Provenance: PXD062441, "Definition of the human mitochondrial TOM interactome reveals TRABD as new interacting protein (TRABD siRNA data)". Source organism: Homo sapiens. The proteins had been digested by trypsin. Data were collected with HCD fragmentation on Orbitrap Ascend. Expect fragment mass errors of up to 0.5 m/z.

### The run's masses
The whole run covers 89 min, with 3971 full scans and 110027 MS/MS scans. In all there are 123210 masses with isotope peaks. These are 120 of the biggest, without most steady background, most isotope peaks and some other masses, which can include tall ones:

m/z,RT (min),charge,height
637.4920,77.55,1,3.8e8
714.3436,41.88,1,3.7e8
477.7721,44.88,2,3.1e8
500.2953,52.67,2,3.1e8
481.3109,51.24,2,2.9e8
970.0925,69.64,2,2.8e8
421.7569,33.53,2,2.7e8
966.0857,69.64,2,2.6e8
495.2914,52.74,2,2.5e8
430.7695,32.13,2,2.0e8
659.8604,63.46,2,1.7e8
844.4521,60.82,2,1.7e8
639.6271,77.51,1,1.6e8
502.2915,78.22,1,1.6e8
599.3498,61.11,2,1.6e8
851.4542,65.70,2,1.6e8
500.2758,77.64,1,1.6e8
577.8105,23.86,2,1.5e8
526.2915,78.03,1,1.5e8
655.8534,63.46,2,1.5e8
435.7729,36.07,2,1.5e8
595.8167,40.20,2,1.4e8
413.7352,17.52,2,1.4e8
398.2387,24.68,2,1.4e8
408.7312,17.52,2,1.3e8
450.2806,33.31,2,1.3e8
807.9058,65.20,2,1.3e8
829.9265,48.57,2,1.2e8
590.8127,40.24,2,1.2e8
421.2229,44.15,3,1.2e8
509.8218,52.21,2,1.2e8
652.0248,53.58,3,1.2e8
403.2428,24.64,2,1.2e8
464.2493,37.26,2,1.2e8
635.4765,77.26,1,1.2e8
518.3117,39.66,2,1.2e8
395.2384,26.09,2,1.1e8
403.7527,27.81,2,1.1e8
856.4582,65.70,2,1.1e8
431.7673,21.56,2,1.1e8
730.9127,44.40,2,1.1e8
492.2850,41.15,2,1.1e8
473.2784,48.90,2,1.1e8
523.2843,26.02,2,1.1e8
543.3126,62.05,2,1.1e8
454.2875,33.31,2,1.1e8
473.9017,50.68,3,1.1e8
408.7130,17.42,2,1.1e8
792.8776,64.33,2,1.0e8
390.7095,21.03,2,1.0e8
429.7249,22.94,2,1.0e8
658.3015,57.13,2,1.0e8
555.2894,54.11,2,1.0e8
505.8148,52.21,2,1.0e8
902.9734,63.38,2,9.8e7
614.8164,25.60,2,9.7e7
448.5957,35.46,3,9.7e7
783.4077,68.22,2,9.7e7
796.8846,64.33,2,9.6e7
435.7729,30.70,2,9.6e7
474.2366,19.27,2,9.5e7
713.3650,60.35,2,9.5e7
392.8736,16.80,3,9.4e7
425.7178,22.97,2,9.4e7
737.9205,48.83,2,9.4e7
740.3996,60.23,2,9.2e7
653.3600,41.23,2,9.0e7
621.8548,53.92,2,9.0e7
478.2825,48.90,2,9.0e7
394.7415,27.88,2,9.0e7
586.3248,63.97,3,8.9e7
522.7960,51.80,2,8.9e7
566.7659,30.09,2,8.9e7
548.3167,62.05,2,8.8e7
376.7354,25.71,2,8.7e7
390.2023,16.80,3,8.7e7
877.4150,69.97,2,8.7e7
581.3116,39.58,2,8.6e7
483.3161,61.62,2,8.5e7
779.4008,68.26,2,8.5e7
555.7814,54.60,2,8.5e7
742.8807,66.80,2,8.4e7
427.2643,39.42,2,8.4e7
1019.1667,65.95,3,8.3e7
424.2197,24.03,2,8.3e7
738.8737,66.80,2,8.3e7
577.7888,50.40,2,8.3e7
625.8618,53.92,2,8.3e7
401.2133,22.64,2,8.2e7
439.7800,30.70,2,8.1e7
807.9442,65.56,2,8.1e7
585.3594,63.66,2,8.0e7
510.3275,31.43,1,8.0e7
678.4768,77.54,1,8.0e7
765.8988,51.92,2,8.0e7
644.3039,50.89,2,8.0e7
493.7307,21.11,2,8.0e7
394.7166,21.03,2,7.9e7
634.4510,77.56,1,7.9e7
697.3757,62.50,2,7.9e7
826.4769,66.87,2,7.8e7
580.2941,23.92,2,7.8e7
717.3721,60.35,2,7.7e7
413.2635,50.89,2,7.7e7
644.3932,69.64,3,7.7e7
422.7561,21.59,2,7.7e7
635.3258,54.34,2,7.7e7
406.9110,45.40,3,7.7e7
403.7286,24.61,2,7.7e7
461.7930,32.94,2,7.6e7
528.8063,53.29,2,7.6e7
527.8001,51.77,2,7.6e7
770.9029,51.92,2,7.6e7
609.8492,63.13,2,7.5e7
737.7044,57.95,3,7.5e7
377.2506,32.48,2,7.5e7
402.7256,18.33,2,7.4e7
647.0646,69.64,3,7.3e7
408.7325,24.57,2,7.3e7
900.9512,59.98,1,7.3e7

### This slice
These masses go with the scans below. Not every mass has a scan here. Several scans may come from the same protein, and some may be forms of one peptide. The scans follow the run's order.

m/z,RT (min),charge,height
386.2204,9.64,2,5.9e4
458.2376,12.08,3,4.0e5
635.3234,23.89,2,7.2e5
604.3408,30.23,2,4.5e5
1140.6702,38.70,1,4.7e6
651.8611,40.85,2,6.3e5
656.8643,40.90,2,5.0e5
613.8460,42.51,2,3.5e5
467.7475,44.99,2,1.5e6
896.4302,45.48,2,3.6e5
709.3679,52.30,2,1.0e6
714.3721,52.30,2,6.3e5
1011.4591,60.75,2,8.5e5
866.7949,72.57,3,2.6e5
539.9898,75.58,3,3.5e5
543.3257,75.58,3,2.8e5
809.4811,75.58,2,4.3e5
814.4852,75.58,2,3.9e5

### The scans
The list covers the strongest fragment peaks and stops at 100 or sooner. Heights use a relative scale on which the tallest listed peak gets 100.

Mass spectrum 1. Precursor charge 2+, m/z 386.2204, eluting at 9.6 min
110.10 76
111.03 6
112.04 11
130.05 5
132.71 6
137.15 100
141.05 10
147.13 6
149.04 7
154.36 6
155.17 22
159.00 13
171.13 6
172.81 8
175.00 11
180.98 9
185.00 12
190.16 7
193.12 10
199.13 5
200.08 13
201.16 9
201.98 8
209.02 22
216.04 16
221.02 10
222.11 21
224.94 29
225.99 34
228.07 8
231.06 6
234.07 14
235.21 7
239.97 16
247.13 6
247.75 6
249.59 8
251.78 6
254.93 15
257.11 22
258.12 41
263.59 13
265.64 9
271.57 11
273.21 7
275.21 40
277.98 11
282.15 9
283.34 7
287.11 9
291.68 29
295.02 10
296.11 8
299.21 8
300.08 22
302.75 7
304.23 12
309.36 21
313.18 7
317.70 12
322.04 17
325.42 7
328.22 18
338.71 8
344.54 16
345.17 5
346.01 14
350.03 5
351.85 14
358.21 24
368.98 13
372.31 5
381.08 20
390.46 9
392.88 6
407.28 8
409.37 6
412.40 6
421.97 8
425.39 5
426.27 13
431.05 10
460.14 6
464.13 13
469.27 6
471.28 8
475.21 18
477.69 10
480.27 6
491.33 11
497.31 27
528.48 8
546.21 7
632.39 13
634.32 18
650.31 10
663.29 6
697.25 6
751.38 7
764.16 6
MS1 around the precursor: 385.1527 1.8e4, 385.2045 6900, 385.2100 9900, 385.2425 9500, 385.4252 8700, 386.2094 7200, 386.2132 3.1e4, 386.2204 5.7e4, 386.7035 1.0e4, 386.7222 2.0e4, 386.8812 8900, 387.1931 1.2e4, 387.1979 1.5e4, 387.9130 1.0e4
Candidates, best first:
1. HHAISAK[+8.0142] (99%)
Protein: Calnexin (CANX, P27824)
Fragment assignments:
m/z 137.15: y(1)-H2O+
m/z 155.17: y(1)+
m/z 225.99: y(2)+
m/z 247.13: a(2)+
m/z 257.11: b(2)-H2O+
m/z 275.21: b(2)+
m/z 313.18: y(3)+
m/z 328.22: b(3)-H2O+
m/z 346.01: b(3)+
m/z 426.27: y(4)+
m/z 480.27: y(5)-NH3+
m/z 497.31: y(5)+
m/z 546.21: b(5)+
m/z 634.32: y(6)+

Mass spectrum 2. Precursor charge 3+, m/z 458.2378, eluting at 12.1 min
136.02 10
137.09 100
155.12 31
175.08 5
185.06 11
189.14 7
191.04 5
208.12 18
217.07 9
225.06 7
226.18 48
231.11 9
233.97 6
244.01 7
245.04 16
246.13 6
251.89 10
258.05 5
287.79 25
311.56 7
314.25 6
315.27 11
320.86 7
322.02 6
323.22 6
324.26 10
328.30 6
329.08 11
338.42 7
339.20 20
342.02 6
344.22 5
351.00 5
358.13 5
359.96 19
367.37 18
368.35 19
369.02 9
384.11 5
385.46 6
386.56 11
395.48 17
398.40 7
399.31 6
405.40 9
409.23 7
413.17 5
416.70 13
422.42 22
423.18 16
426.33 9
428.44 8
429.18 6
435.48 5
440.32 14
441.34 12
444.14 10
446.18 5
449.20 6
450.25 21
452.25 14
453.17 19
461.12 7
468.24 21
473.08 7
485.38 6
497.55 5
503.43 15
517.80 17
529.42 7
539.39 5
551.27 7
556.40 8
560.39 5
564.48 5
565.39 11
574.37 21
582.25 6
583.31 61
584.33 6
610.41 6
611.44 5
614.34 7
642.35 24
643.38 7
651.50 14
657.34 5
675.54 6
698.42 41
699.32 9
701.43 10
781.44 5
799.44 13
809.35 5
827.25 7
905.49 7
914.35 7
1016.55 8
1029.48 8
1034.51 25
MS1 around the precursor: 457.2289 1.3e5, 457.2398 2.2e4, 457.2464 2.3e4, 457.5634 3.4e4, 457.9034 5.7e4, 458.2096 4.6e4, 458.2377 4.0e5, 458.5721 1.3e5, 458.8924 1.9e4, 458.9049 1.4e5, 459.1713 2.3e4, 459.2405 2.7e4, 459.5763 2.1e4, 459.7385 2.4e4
Candidates, best first:
1. AK[+8.0142]K[+8.0142]DDTDDEIAK[+8.0142] (99%)
Protein: Calnexin (CANX, P27824)
Fragment assignments:
m/z 137.09: y(1)-H2O+
m/z 155.12: y(1)+
m/z 208.12: b(2)+
m/z 226.18: y(2)+
m/z 287.79: b(5)++
m/z 339.20: y(3)+
m/z 344.22: b(3)+
m/z 450.25: y(4)-H2O+
m/z 452.25: precursor-H2O+++
m/z 453.17: b(8)++
m/z 468.24: y(4)+
m/z 517.80: b(9)++
m/z 565.39: b(10)-H2O++ or y(5)-H2O+
m/z 574.37: b(5)+ or b(10)++
m/z 583.31: y(5)+
m/z 584.33: y(5)+ 13C
m/z 642.35: y(11)-H2O++
m/z 651.50: y(11)++
m/z 657.34: b(6)-H2O+
m/z 698.42: y(6)+
m/z 699.32: y(6)+ 13C
m/z 799.44: y(7)+
m/z 905.49: b(8)+
m/z 914.35: y(8)+
m/z 1029.48: y(9)+
m/z 1034.51: b(9)+

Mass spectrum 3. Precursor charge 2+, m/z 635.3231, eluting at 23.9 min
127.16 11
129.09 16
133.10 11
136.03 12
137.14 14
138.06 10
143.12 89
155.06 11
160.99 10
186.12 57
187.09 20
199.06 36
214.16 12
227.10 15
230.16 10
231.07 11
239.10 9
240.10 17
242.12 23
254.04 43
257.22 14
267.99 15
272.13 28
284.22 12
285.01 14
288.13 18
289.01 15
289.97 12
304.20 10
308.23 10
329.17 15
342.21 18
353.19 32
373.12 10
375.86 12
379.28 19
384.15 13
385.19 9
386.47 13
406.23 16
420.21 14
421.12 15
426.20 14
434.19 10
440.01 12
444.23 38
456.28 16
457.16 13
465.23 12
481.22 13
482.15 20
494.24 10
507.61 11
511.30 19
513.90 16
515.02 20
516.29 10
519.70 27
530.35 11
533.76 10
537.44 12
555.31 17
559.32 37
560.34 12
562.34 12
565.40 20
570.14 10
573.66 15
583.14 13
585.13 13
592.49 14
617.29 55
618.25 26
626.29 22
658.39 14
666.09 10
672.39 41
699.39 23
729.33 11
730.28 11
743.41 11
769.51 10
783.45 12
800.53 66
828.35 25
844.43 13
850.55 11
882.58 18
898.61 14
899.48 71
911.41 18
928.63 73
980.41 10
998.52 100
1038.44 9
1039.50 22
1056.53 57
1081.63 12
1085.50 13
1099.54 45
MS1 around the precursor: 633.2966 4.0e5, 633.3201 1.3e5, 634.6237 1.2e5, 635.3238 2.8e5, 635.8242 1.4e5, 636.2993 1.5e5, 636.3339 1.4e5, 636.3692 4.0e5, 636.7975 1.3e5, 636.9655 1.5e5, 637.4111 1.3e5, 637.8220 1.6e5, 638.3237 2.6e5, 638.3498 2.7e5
Candidates, best first:
1. NVQQQLDATSR[+10.0083] (99%)
Protein: TIMELESS-interacting protein (TIPIN, Q9BVW5)
Fragment assignments:
m/z 186.12: a(2)+
m/z 214.16: b(2)+
m/z 272.13: y(2)+
m/z 342.21: b(3)+
m/z 373.12: y(3)+
m/z 444.23: y(4)+
m/z 559.32: y(5)+
m/z 560.34: y(5)+ 13C
m/z 626.29: precursor-H2O++
m/z 672.39: y(6)+
m/z 783.45: y(7)-NH3+
m/z 800.53: y(7)+
m/z 928.63: y(8)+
m/z 998.52: b(9)+
m/z 1039.50: y(9)-NH3+
m/z 1056.53: y(9)+
m/z 1085.50: b(10)+

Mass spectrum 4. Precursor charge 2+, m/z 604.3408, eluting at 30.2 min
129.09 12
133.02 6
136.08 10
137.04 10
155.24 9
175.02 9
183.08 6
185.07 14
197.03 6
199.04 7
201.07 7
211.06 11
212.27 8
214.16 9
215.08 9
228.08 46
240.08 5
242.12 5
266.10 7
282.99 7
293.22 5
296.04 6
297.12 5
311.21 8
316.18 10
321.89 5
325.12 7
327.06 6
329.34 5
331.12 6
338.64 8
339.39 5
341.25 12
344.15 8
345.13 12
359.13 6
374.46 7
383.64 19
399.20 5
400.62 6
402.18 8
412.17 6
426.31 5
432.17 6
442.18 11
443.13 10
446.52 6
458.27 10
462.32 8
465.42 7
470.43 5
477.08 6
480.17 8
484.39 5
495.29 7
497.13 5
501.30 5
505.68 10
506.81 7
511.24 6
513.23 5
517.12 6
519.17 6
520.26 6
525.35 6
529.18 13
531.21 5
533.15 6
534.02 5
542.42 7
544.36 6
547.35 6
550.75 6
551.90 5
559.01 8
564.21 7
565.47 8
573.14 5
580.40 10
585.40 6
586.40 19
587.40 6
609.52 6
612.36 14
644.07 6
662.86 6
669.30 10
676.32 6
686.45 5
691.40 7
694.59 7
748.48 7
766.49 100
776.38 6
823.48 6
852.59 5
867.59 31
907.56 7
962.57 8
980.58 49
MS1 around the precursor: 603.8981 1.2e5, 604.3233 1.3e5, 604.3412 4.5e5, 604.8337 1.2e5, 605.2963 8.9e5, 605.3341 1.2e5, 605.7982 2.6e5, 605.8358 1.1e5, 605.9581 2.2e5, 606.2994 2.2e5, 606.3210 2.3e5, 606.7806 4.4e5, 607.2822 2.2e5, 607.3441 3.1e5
Candidates, best first:
1. VQLTPGQTEVK[+8.0142] (99%)
Protein: E3 ubiquitin-protein ligase UBR4 (UBR4, Q5T4S7)
Fragment assignments:
m/z 137.04: y(1)-H2O+
m/z 155.24: y(1)+
m/z 211.06: b(2)-NH3+
m/z 228.08: b(2)+
m/z 341.25: b(3)+
m/z 442.18: b(4)+
m/z 484.39: y(4)+
m/z 612.36: y(5)+
m/z 669.30: y(6)+
m/z 748.48: y(7)-H2O+
m/z 766.49: y(7)+
m/z 867.59: y(8)+
m/z 962.57: y(9)-H2O+
m/z 980.58: y(9)+

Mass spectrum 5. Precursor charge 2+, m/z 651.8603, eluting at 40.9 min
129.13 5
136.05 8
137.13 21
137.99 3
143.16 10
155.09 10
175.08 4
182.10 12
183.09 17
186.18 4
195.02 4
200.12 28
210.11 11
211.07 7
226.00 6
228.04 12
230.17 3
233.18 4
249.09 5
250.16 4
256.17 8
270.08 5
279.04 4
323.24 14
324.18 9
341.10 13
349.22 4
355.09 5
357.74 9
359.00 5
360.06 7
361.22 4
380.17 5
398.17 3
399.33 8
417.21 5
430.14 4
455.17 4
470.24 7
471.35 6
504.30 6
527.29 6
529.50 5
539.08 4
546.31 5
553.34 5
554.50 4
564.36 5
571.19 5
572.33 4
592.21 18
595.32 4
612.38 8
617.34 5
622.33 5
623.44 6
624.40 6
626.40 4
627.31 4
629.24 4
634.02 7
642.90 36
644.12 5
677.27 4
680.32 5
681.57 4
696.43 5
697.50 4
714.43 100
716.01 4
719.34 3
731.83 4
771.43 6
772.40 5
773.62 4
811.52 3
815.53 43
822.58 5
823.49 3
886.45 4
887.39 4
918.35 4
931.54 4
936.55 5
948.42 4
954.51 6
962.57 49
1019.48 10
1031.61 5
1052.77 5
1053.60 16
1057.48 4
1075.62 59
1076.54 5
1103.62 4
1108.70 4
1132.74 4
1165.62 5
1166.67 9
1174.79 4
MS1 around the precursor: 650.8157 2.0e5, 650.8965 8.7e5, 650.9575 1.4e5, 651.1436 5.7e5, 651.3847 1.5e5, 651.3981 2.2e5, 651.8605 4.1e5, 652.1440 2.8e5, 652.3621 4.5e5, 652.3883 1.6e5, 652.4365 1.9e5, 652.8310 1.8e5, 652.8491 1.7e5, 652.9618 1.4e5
Candidates, best first:
1. QVLFTPATQAAR (99%)
Protein: E3 ubiquitin-protein ligase UBR4 (UBR4, Q5T4S7)
Fragment assignments:
m/z 175.08: y(1)+
m/z 200.12: a(2)+
m/z 210.11: b(2)-H2O+
m/z 228.04: b(2)+
m/z 323.24: b(3)-H2O+
m/z 341.10: b(3)+
m/z 357.74: y(7)++
m/z 399.33: y(8)-H2O++
m/z 470.24: b(4)-H2O+
m/z 546.31: y(5)+
m/z 617.34: y(6)+
m/z 642.90: precursor-H2O++
m/z 696.43: y(7)-H2O+
m/z 714.43: y(7)+
m/z 815.53: y(8)+
m/z 962.57: y(9)+
m/z 1075.62: y(10)+
m/z 1076.54: y(10)+ 13C
m/z 1174.79: y(11)+

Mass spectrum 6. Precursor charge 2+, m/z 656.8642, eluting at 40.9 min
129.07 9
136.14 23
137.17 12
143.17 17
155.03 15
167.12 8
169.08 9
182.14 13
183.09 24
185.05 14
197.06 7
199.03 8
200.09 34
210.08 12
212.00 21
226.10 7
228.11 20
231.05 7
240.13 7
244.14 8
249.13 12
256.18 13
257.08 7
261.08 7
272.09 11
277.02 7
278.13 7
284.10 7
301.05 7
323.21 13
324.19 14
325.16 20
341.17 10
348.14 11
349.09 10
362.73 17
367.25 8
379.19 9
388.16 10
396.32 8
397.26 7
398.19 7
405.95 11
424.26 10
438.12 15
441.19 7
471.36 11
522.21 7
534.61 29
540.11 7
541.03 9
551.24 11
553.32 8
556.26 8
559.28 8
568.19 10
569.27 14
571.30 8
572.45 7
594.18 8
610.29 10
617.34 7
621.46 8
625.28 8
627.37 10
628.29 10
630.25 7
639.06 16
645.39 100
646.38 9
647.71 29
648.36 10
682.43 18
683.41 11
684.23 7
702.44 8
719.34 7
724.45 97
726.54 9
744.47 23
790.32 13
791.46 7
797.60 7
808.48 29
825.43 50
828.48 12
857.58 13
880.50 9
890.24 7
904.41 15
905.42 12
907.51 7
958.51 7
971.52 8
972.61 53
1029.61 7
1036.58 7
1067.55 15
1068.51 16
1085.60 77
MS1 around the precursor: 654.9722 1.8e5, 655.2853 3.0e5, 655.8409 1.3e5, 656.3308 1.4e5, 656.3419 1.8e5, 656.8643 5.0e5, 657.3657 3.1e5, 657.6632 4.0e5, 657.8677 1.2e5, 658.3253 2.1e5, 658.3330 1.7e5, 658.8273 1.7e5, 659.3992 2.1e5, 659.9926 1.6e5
Relative to scan 5, this peptide measures about 10.01 Da heavier. Recurring here: that scan's b(2)+ and b(3)+. Shifted by that mass, divided by the ion's charge: that scan's y(1)+ to 185.05, y(5)+ to 556.26, y(6)+ to 627.37, y(7)+ to 724.45, y(7)++ to 362.73.
Candidates, best first:
1. QVLFTPATQAAR[+10.0083] (99%)
Protein: E3 ubiquitin-protein ligase UBR4 (UBR4, Q5T4S7)
Fragment assignments:
m/z 167.12: y(1)-H2O+
m/z 185.05: y(1)+
m/z 200.09: a(2)+
m/z 210.08: b(2)-H2O+
m/z 228.11: b(2)+
m/z 256.18: y(2)+
m/z 323.21: b(3)-H2O+
m/z 324.19: b(3)-NH3+
m/z 341.17: b(3)+
m/z 362.73: y(7)++
m/z 471.36: b(4)-NH3+
m/z 556.26: y(5)+
m/z 571.30: b(5)-H2O+
m/z 610.29: y(6)-NH3+
m/z 627.37: y(6)+
m/z 724.45: y(7)+
m/z 825.43: y(8)+
m/z 958.51: a(9)+
m/z 972.61: y(9)+
m/z 1029.61: a(10)+
m/z 1067.55: y(10)-H2O+
m/z 1085.60: y(10)+

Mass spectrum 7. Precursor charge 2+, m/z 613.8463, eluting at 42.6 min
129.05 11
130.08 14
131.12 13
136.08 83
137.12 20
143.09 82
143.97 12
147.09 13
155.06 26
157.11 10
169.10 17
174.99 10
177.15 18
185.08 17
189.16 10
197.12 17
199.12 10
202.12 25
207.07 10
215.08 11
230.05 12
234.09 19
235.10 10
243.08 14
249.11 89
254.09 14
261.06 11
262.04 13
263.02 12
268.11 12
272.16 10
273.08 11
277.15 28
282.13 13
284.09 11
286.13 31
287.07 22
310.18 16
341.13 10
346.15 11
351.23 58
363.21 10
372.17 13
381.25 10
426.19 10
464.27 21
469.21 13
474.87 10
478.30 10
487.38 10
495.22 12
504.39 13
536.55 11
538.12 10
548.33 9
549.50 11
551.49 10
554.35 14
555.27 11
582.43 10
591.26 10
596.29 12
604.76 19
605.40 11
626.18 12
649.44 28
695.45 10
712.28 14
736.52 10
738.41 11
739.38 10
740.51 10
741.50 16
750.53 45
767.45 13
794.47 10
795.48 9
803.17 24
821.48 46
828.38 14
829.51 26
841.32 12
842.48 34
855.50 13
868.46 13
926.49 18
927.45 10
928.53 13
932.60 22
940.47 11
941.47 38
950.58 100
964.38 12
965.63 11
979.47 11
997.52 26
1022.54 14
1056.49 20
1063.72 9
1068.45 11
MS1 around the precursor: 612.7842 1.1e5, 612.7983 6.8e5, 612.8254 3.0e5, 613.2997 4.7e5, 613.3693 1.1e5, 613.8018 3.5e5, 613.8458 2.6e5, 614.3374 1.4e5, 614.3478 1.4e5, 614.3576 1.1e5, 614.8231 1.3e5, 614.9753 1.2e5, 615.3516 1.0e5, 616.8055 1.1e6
Candidates, best first:
1. YLEATGQLPVK[+8.0142] (99%)
Protein: Elongation factor G, mitochondrial (GFM1, Q96RP9)
Fragment assignments:
m/z 155.06: y(1)+
m/z 249.11: a(2)+
m/z 254.09: y(2)+
m/z 277.15: b(2)+
m/z 351.23: y(3)+
m/z 464.27: y(4)+
m/z 604.76: precursor-H2O++
m/z 649.44: y(6)+
m/z 750.53: y(7)+
m/z 821.48: y(8)+
m/z 950.58: y(9)+
m/z 1063.72: y(10)+

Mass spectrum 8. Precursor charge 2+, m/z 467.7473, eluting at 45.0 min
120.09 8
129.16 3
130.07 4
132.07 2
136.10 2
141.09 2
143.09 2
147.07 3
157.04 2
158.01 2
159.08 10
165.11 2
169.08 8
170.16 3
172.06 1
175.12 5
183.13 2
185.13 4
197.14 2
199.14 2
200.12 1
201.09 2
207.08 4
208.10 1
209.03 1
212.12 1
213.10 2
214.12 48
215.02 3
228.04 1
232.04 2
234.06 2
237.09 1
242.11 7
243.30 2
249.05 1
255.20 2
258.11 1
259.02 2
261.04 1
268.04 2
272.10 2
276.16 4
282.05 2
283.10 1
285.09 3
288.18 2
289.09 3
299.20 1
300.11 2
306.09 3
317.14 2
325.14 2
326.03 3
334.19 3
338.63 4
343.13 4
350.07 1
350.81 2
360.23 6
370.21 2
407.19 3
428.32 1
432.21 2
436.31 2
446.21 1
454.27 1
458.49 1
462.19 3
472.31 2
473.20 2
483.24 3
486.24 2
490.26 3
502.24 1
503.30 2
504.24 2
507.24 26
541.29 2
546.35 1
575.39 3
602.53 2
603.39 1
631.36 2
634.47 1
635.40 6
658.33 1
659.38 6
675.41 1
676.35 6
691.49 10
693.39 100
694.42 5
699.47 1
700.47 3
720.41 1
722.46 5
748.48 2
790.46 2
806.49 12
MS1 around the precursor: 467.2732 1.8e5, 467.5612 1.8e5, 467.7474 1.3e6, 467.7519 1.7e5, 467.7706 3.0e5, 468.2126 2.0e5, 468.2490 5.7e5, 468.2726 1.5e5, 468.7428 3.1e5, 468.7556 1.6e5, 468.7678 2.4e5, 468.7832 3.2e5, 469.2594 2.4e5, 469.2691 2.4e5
Candidates, best first:
1. QITC[+57.0215]RTR (99%)
Protein: Ubiquitin carboxyl-terminal hydrolase 30 (USP30, Q70CQ3)
Fragment assignments:
m/z 175.12: y(1)+
m/z 214.12: a(2)+
m/z 242.11: b(2)+
m/z 276.16: y(2)+
m/z 325.14: b(3)-H2O+
m/z 343.13: b(3)+
m/z 486.24: b(4)-NH3+
m/z 631.36: a(5)+
m/z 659.38: b(5)+
m/z 676.35: y(5)-NH3+
m/z 693.39: y(5)+
m/z 694.42: y(5)+ 13C
m/z 806.49: y(6)+

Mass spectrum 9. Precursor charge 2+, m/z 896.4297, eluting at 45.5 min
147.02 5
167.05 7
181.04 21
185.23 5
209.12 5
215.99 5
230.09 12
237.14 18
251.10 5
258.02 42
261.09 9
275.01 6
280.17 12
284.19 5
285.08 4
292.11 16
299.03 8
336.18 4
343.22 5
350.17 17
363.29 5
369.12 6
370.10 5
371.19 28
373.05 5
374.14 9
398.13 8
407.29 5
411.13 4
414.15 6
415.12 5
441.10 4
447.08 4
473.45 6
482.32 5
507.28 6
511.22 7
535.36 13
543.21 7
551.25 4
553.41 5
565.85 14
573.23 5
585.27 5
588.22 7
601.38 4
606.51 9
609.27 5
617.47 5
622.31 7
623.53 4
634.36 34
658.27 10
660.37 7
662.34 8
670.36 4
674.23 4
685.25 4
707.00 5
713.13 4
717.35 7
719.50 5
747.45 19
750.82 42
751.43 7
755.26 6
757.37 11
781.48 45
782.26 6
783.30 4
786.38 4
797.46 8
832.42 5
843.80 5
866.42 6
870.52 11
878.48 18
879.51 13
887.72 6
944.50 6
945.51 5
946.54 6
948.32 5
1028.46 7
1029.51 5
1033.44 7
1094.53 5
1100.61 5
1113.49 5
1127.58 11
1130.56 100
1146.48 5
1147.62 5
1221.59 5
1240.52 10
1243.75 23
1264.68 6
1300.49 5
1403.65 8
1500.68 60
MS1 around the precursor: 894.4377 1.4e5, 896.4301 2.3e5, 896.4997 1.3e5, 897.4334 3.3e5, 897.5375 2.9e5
Candidates, best first:
1. YQPC[+57.0215]LPSTQEDVINK (99%)
Protein: Elongation factor G, mitochondrial (GFM1, Q96RP9)
Fragment assignments:
m/z 147.02: y(1)+
m/z 261.09: y(2)+
m/z 275.01: b(2)-NH3+
m/z 292.11: b(2)+
m/z 371.19: b(3)-H2O+
m/z 374.14: y(3)+
m/z 565.85: y(10)++
m/z 588.22: y(5)+
m/z 622.31: y(11)++
m/z 634.36: a(5)+
m/z 662.34: b(5)+
m/z 717.35: y(6)+
m/z 750.82: y(13)++
m/z 946.54: y(8)+
m/z 1033.44: y(9)+
m/z 1113.49: y(10)-NH3+
m/z 1130.56: y(10)+
m/z 1243.75: y(11)+
m/z 1403.65: y(12)+
m/z 1500.68: y(13)+

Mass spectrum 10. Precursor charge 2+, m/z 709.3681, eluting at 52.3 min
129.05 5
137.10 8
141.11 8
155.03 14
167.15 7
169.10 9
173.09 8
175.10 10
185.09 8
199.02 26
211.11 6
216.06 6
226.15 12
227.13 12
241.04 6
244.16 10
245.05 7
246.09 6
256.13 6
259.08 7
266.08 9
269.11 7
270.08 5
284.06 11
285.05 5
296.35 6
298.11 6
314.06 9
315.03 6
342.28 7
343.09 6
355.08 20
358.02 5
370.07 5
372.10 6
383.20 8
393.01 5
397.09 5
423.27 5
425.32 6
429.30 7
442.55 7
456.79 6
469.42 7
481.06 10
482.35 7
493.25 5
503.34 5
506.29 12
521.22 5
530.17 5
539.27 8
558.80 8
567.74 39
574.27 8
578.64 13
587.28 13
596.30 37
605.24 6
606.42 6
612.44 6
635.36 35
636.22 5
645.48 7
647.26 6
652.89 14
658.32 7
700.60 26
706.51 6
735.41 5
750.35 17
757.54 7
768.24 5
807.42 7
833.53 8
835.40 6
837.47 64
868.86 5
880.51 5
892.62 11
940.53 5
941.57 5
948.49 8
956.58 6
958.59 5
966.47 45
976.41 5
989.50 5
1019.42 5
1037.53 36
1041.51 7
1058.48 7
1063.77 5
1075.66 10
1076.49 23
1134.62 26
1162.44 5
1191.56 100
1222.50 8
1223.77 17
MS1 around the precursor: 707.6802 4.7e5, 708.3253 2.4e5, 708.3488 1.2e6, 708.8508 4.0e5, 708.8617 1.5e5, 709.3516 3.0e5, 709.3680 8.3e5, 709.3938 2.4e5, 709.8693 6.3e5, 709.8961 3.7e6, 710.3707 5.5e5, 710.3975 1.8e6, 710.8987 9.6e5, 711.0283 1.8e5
Candidates, best first:
1. ILGPAESDEFLAR (99%)
Protein: E3 ubiquitin-protein ligase UBR4 (UBR4, Q5T4S7)
Fragment assignments:
m/z 175.10: y(1)+
m/z 256.13: a(3)+
m/z 266.08: b(3)-H2O+
m/z 284.06: b(3)+
m/z 342.28: y(3)-NH3+
m/z 506.29: y(4)+
m/z 558.80: y(10)-H2O++
m/z 567.74: y(10)++
m/z 587.28: y(11)-H2O++
m/z 596.30: y(11)++
m/z 635.36: y(5)+
m/z 636.22: y(5)+ 13C
m/z 652.89: y(12)++
m/z 700.60: precursor-H2O++
m/z 750.35: y(6)+
m/z 837.47: y(7)+
m/z 948.49: y(8)-H2O+
m/z 966.47: y(8)+
m/z 1019.42: y(9)-H2O+
m/z 1037.53: y(9)+
m/z 1041.51: b(10)-H2O+
m/z 1134.62: y(10)+
m/z 1191.56: y(11)+

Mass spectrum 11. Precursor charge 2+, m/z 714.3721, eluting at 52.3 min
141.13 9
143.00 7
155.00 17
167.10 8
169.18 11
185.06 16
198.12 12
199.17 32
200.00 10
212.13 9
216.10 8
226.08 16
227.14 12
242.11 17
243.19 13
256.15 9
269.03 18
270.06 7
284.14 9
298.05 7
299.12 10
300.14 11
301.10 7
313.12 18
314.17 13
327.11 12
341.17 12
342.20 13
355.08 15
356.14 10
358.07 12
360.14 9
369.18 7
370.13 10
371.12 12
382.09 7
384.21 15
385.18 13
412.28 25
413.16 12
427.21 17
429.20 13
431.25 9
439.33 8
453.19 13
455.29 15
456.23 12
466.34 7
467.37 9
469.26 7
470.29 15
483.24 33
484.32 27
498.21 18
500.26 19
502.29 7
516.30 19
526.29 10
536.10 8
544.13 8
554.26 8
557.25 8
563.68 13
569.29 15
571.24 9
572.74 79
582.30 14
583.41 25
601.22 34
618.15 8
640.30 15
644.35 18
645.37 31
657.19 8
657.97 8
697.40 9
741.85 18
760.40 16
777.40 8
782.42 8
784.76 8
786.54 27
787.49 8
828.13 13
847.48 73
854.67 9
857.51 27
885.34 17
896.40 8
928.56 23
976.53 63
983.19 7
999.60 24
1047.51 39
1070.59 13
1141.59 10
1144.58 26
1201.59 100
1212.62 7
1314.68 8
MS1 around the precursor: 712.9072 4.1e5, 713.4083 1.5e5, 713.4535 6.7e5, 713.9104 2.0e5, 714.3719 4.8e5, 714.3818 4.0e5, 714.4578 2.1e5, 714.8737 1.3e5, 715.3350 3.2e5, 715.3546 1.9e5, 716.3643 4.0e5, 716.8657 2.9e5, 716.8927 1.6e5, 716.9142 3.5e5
Against scan 10, this peptide measures about 10.01 Da heavier. The peaks in common include that scan's b(3)+. Shifted by that mass: that scan's y(1)+ to 185.06, y(4)+ to 516.30, y(5)+ to 645.37, y(6)+ to 760.40, y(7)+ to 847.48.
Candidates, best first:
1. ILGPAESDEFLAR[+10.0083] (99%)
Protein: E3 ubiquitin-protein ligase UBR4 (UBR4, Q5T4S7)
Fragment assignments:
m/z 167.10: y(1)-H2O+
m/z 185.06: y(1)+
m/z 199.17: a(2)+
m/z 227.14: b(2)+
m/z 256.15: y(2)+
m/z 284.14: b(3)+
m/z 369.18: y(3)+
m/z 516.30: y(4)+
m/z 572.74: y(10)++
m/z 601.22: y(11)++
m/z 645.37: y(5)+
m/z 760.40: y(6)+
m/z 847.48: y(7)+
m/z 976.53: y(8)+
m/z 1047.51: y(9)+
m/z 1144.58: y(10)+
m/z 1201.59: y(11)+
m/z 1314.68: y(12)+

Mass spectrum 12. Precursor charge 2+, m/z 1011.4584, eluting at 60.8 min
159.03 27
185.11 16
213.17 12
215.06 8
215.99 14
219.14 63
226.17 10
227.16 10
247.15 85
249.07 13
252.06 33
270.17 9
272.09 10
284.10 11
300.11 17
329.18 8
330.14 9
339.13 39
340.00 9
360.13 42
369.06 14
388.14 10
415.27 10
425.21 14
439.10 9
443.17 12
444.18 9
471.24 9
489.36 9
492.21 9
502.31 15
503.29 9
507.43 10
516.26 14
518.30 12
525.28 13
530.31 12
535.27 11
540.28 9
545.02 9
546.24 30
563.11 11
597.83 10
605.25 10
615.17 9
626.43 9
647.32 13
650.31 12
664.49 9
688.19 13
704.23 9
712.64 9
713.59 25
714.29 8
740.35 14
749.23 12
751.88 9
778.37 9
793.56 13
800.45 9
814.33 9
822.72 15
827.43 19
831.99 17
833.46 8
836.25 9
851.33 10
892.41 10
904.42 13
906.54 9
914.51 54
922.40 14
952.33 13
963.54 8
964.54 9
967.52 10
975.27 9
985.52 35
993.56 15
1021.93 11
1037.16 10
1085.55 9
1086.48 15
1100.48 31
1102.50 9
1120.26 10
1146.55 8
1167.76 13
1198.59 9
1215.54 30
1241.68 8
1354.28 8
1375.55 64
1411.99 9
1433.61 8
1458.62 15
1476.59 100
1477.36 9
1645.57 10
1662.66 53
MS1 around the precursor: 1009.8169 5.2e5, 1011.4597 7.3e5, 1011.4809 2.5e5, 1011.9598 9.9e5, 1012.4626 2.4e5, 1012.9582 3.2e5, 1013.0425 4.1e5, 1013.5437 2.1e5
Candidates, best first:
1. VFIWTC[+57.0215]DDASSNTWSPK[+8.0142] (99%)
Protein: Protein SEC13 homolog (SEC13, P55735)
Fragment assignments:
m/z 159.03: W immonium
m/z 219.14: a(2)+
m/z 247.15: b(2)+
m/z 252.06: y(2)+
m/z 339.13: y(3)+
m/z 360.13: b(3)+
m/z 518.30: a(4)+
m/z 525.28: y(4)+
m/z 546.24: b(4)+
m/z 626.43: y(5)+
m/z 647.32: b(5)+
m/z 740.35: y(6)+
m/z 827.43: y(7)+
m/z 831.99: y(14)++
m/z 904.42: b(7)-H2O+
m/z 914.51: y(8)+
m/z 922.40: b(7)+
m/z 985.52: y(9)+
m/z 1100.48: y(10)+
m/z 1215.54: y(11)+
m/z 1375.55: y(12)+
m/z 1458.62: y(13)-H2O+
m/z 1476.59: y(13)+
m/z 1662.66: y(14)+

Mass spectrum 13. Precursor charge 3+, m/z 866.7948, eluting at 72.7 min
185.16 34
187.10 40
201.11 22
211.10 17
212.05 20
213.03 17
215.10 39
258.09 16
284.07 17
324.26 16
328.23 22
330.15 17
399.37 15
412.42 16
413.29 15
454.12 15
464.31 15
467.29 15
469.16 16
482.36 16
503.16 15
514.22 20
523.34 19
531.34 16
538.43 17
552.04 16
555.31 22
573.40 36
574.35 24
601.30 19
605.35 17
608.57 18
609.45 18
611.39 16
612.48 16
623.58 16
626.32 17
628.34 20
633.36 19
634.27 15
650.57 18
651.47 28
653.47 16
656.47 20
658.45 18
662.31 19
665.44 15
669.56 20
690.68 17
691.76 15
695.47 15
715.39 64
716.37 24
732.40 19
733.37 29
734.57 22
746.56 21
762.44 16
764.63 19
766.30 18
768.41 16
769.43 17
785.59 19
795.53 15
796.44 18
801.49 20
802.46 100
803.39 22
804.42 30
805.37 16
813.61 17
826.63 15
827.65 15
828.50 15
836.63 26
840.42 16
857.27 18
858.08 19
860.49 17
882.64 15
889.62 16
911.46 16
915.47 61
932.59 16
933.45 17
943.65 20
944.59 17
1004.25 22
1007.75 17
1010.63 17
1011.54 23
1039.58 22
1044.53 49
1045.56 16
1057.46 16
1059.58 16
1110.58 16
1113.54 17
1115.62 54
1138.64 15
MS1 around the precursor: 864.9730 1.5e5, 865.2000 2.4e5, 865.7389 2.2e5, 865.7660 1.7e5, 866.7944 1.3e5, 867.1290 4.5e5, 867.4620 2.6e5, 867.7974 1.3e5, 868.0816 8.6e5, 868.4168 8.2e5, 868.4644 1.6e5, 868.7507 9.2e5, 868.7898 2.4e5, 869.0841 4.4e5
Candidates, best first:
1. TLLPLLLESSTESVAEISSNSLER[+10.0083] (99%)
Protein: E3 ubiquitin-protein ligase UBR4 (UBR4, Q5T4S7)
Fragment assignments:
m/z 185.16: y(1)+
m/z 187.10: a(2)+
m/z 215.10: b(2)+
m/z 328.23: b(3)+
m/z 514.22: y(4)+
m/z 538.43: b(5)+
m/z 628.34: y(5)+
m/z 651.47: b(6)+ or y(12)++
m/z 715.39: y(6)+
m/z 716.37: y(6)+ 13C
m/z 746.56: b(7)-H2O+
m/z 764.63: b(7)+
m/z 766.30: y(14)++
m/z 802.46: y(7)+
m/z 803.39: y(7)+ 13C
m/z 915.47: y(8)+
m/z 1044.53: y(9)+
m/z 1045.56: y(9)+ 13C
m/z 1115.62: y(10)+

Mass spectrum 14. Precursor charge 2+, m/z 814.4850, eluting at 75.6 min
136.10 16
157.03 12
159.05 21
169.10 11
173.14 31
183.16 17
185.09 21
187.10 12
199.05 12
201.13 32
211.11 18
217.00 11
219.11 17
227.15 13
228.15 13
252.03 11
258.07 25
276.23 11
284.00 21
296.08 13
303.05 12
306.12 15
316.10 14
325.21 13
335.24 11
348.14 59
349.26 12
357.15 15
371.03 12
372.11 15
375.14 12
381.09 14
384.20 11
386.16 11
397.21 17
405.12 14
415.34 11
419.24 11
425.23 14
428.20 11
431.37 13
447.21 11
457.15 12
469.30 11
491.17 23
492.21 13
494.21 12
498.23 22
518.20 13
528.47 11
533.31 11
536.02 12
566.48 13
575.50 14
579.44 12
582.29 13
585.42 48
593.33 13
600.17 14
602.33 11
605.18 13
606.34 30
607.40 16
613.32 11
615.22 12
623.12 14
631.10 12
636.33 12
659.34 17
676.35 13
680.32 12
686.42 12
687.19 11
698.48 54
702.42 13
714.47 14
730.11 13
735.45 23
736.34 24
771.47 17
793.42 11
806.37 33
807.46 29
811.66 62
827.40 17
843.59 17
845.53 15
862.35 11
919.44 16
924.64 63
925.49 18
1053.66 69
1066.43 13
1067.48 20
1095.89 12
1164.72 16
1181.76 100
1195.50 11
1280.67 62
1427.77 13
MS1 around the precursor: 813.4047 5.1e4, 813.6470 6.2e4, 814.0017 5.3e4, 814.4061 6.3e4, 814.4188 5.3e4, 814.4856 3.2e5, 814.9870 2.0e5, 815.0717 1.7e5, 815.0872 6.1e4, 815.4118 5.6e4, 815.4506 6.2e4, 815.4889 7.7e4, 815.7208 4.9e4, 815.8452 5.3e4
Candidates, best first:
1. SLFVQELLLSTLVR[+10.0083] (99%)
Protein: E3 ubiquitin-protein ligase KCMF1 (KCMF1, Q9P0J7)
Fragment assignments:
m/z 173.14: a(2)+
m/z 183.16: b(2)-H2O+
m/z 185.09: y(1)+
m/z 201.13: b(2)+
m/z 348.14: b(3)+
m/z 397.21: y(3)+
m/z 419.24: a(4)+
m/z 447.21: b(4)+
m/z 498.23: y(4)+
m/z 585.42: y(5)+
m/z 676.35: a(6)+
m/z 686.42: b(6)-H2O+
m/z 698.48: y(6)+
m/z 714.47: y(12)++
m/z 806.37: precursor-NH3++
m/z 811.66: y(7)+
m/z 924.64: y(8)+
m/z 925.49: y(8)+ 13C
m/z 1053.66: y(9)+
m/z 1164.72: y(10)-NH3+
m/z 1181.76: y(10)+
m/z 1280.67: y(11)+
m/z 1427.77: y(12)+

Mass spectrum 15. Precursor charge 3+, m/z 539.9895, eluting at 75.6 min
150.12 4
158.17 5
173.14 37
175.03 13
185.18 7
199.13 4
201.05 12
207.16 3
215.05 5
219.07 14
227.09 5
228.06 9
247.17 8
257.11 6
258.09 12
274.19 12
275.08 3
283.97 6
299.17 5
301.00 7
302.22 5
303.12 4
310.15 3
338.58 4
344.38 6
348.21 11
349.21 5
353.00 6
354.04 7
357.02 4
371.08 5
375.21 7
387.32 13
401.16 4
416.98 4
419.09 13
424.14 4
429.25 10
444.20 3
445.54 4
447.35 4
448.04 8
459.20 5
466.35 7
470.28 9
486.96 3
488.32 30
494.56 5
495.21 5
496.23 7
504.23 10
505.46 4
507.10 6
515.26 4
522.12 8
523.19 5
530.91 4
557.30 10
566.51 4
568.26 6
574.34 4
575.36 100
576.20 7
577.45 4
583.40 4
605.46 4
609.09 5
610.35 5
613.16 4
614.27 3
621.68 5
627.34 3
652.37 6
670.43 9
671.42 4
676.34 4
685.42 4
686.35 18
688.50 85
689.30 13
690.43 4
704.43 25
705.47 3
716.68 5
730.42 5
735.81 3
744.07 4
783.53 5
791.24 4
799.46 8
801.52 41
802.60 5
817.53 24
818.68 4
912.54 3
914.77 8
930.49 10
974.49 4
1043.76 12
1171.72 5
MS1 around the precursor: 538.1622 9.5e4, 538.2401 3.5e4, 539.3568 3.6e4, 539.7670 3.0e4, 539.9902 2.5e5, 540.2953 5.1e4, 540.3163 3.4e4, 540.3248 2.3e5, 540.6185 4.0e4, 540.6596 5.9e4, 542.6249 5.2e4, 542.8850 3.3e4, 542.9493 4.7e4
Compared with scan 14, this peptide measures about 10.01 Da lighter. Shared peaks include that scan's b(2)+, b(3)+ and b(4)+. Moved by the same mass: that scan's y(1)+ to 175.03, y(3)+ to 387.32, y(4)+ to 488.32, y(6)+ to 688.50, y(7)+ to 801.52.
Candidates, best first:
1. SLFVQELLLSTLVR (99%)
Protein: E3 ubiquitin-protein ligase KCMF1 (KCMF1, Q9P0J7)
Fragment assignments:
m/z 173.14: a(2)+
m/z 175.03: y(1)+
m/z 201.05: b(2)+
m/z 274.19: y(2)+
m/z 348.21: b(3)+
m/z 387.32: y(3)+
m/z 429.25: b(4)-H2O+
m/z 447.35: b(4)+
m/z 470.28: y(4)-H2O+
m/z 488.32: y(4)+
m/z 575.36: y(5)+ or b(5)+
m/z 670.43: y(6)-H2O+
m/z 686.35: b(6)-H2O+
m/z 688.50: y(6)+
m/z 689.30: y(6)+ 13C
m/z 704.43: b(6)+
m/z 705.47: b(6)+ 13C
m/z 799.46: b(7)-H2O+
m/z 801.52: y(7)+
m/z 802.60: y(7)+ 13C
m/z 817.53: b(7)+
m/z 818.68: b(7)+ 13C
m/z 912.54: b(8)-H2O+
m/z 930.49: b(8)+
m/z 1043.76: y(9)+ or b(9)+
m/z 1171.72: y(10)+

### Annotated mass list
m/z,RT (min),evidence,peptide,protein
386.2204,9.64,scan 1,HHAISAK[+8.0142],CANX
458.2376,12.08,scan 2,AK[+8.0142]K[+8.0142]DDTDDEIAK[+8.0142],CANX
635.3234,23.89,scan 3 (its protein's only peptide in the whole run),NVQQQLDATSR[+10.0083],TIPIN (rests on one peptide)
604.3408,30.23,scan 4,VQLTPGQTEVK[+8.0142],UBR4
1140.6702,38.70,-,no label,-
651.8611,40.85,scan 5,QVLFTPATQAAR,UBR4
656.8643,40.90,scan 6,QVLFTPATQAAR[+10.0083],UBR4
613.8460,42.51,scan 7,YLEATGQLPVK[+8.0142],GFM1
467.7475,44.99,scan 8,QITC[+57.0215]RTR,USP30
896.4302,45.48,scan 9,YQPC[+57.0215]LPSTQEDVINK,GFM1
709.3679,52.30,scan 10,ILGPAESDEFLAR,UBR4
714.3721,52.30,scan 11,ILGPAESDEFLAR[+10.0083],UBR4
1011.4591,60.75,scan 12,VFIWTC[+57.0215]DDASSNTWSPK[+8.0142],SEC13
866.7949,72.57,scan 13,TLLPLLLESSTESVAEISSNSLER[+10.0083],UBR4
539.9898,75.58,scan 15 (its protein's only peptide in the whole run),SLFVQELLLSTLVR,KCMF1 (rests on one peptide)
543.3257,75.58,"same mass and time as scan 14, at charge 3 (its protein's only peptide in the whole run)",SLFVQELLLSTLVR[+10.0083],KCMF1 (rests on one peptide)
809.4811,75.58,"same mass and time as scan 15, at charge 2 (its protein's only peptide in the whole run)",SLFVQELLLSTLVR,KCMF1 (rests on one peptide)
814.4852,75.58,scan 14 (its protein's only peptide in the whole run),SLFVQELLLSTLVR[+10.0083],KCMF1 (rests on one peptide)

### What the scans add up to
- Scans 1 and 2: 2 peptides of Calnexin (CANX, P27824). These scans cover residues 88-99 and 128-134 of its 592 residues.
- Scans 4, 5, 6, 10, 11 and 13: 4 peptides of E3 ubiquitin-protein ligase UBR4 (UBR4, Q5T4S7). These scans cover residues 1313-1349, 3618-3628 and 4131-4142 of its 5183 residues.
- Scans 7 and 9: 2 peptides of Elongation factor G, mitochondrial (GFM1, Q96RP9). These scans cover residues 720-745 of its 751 residues.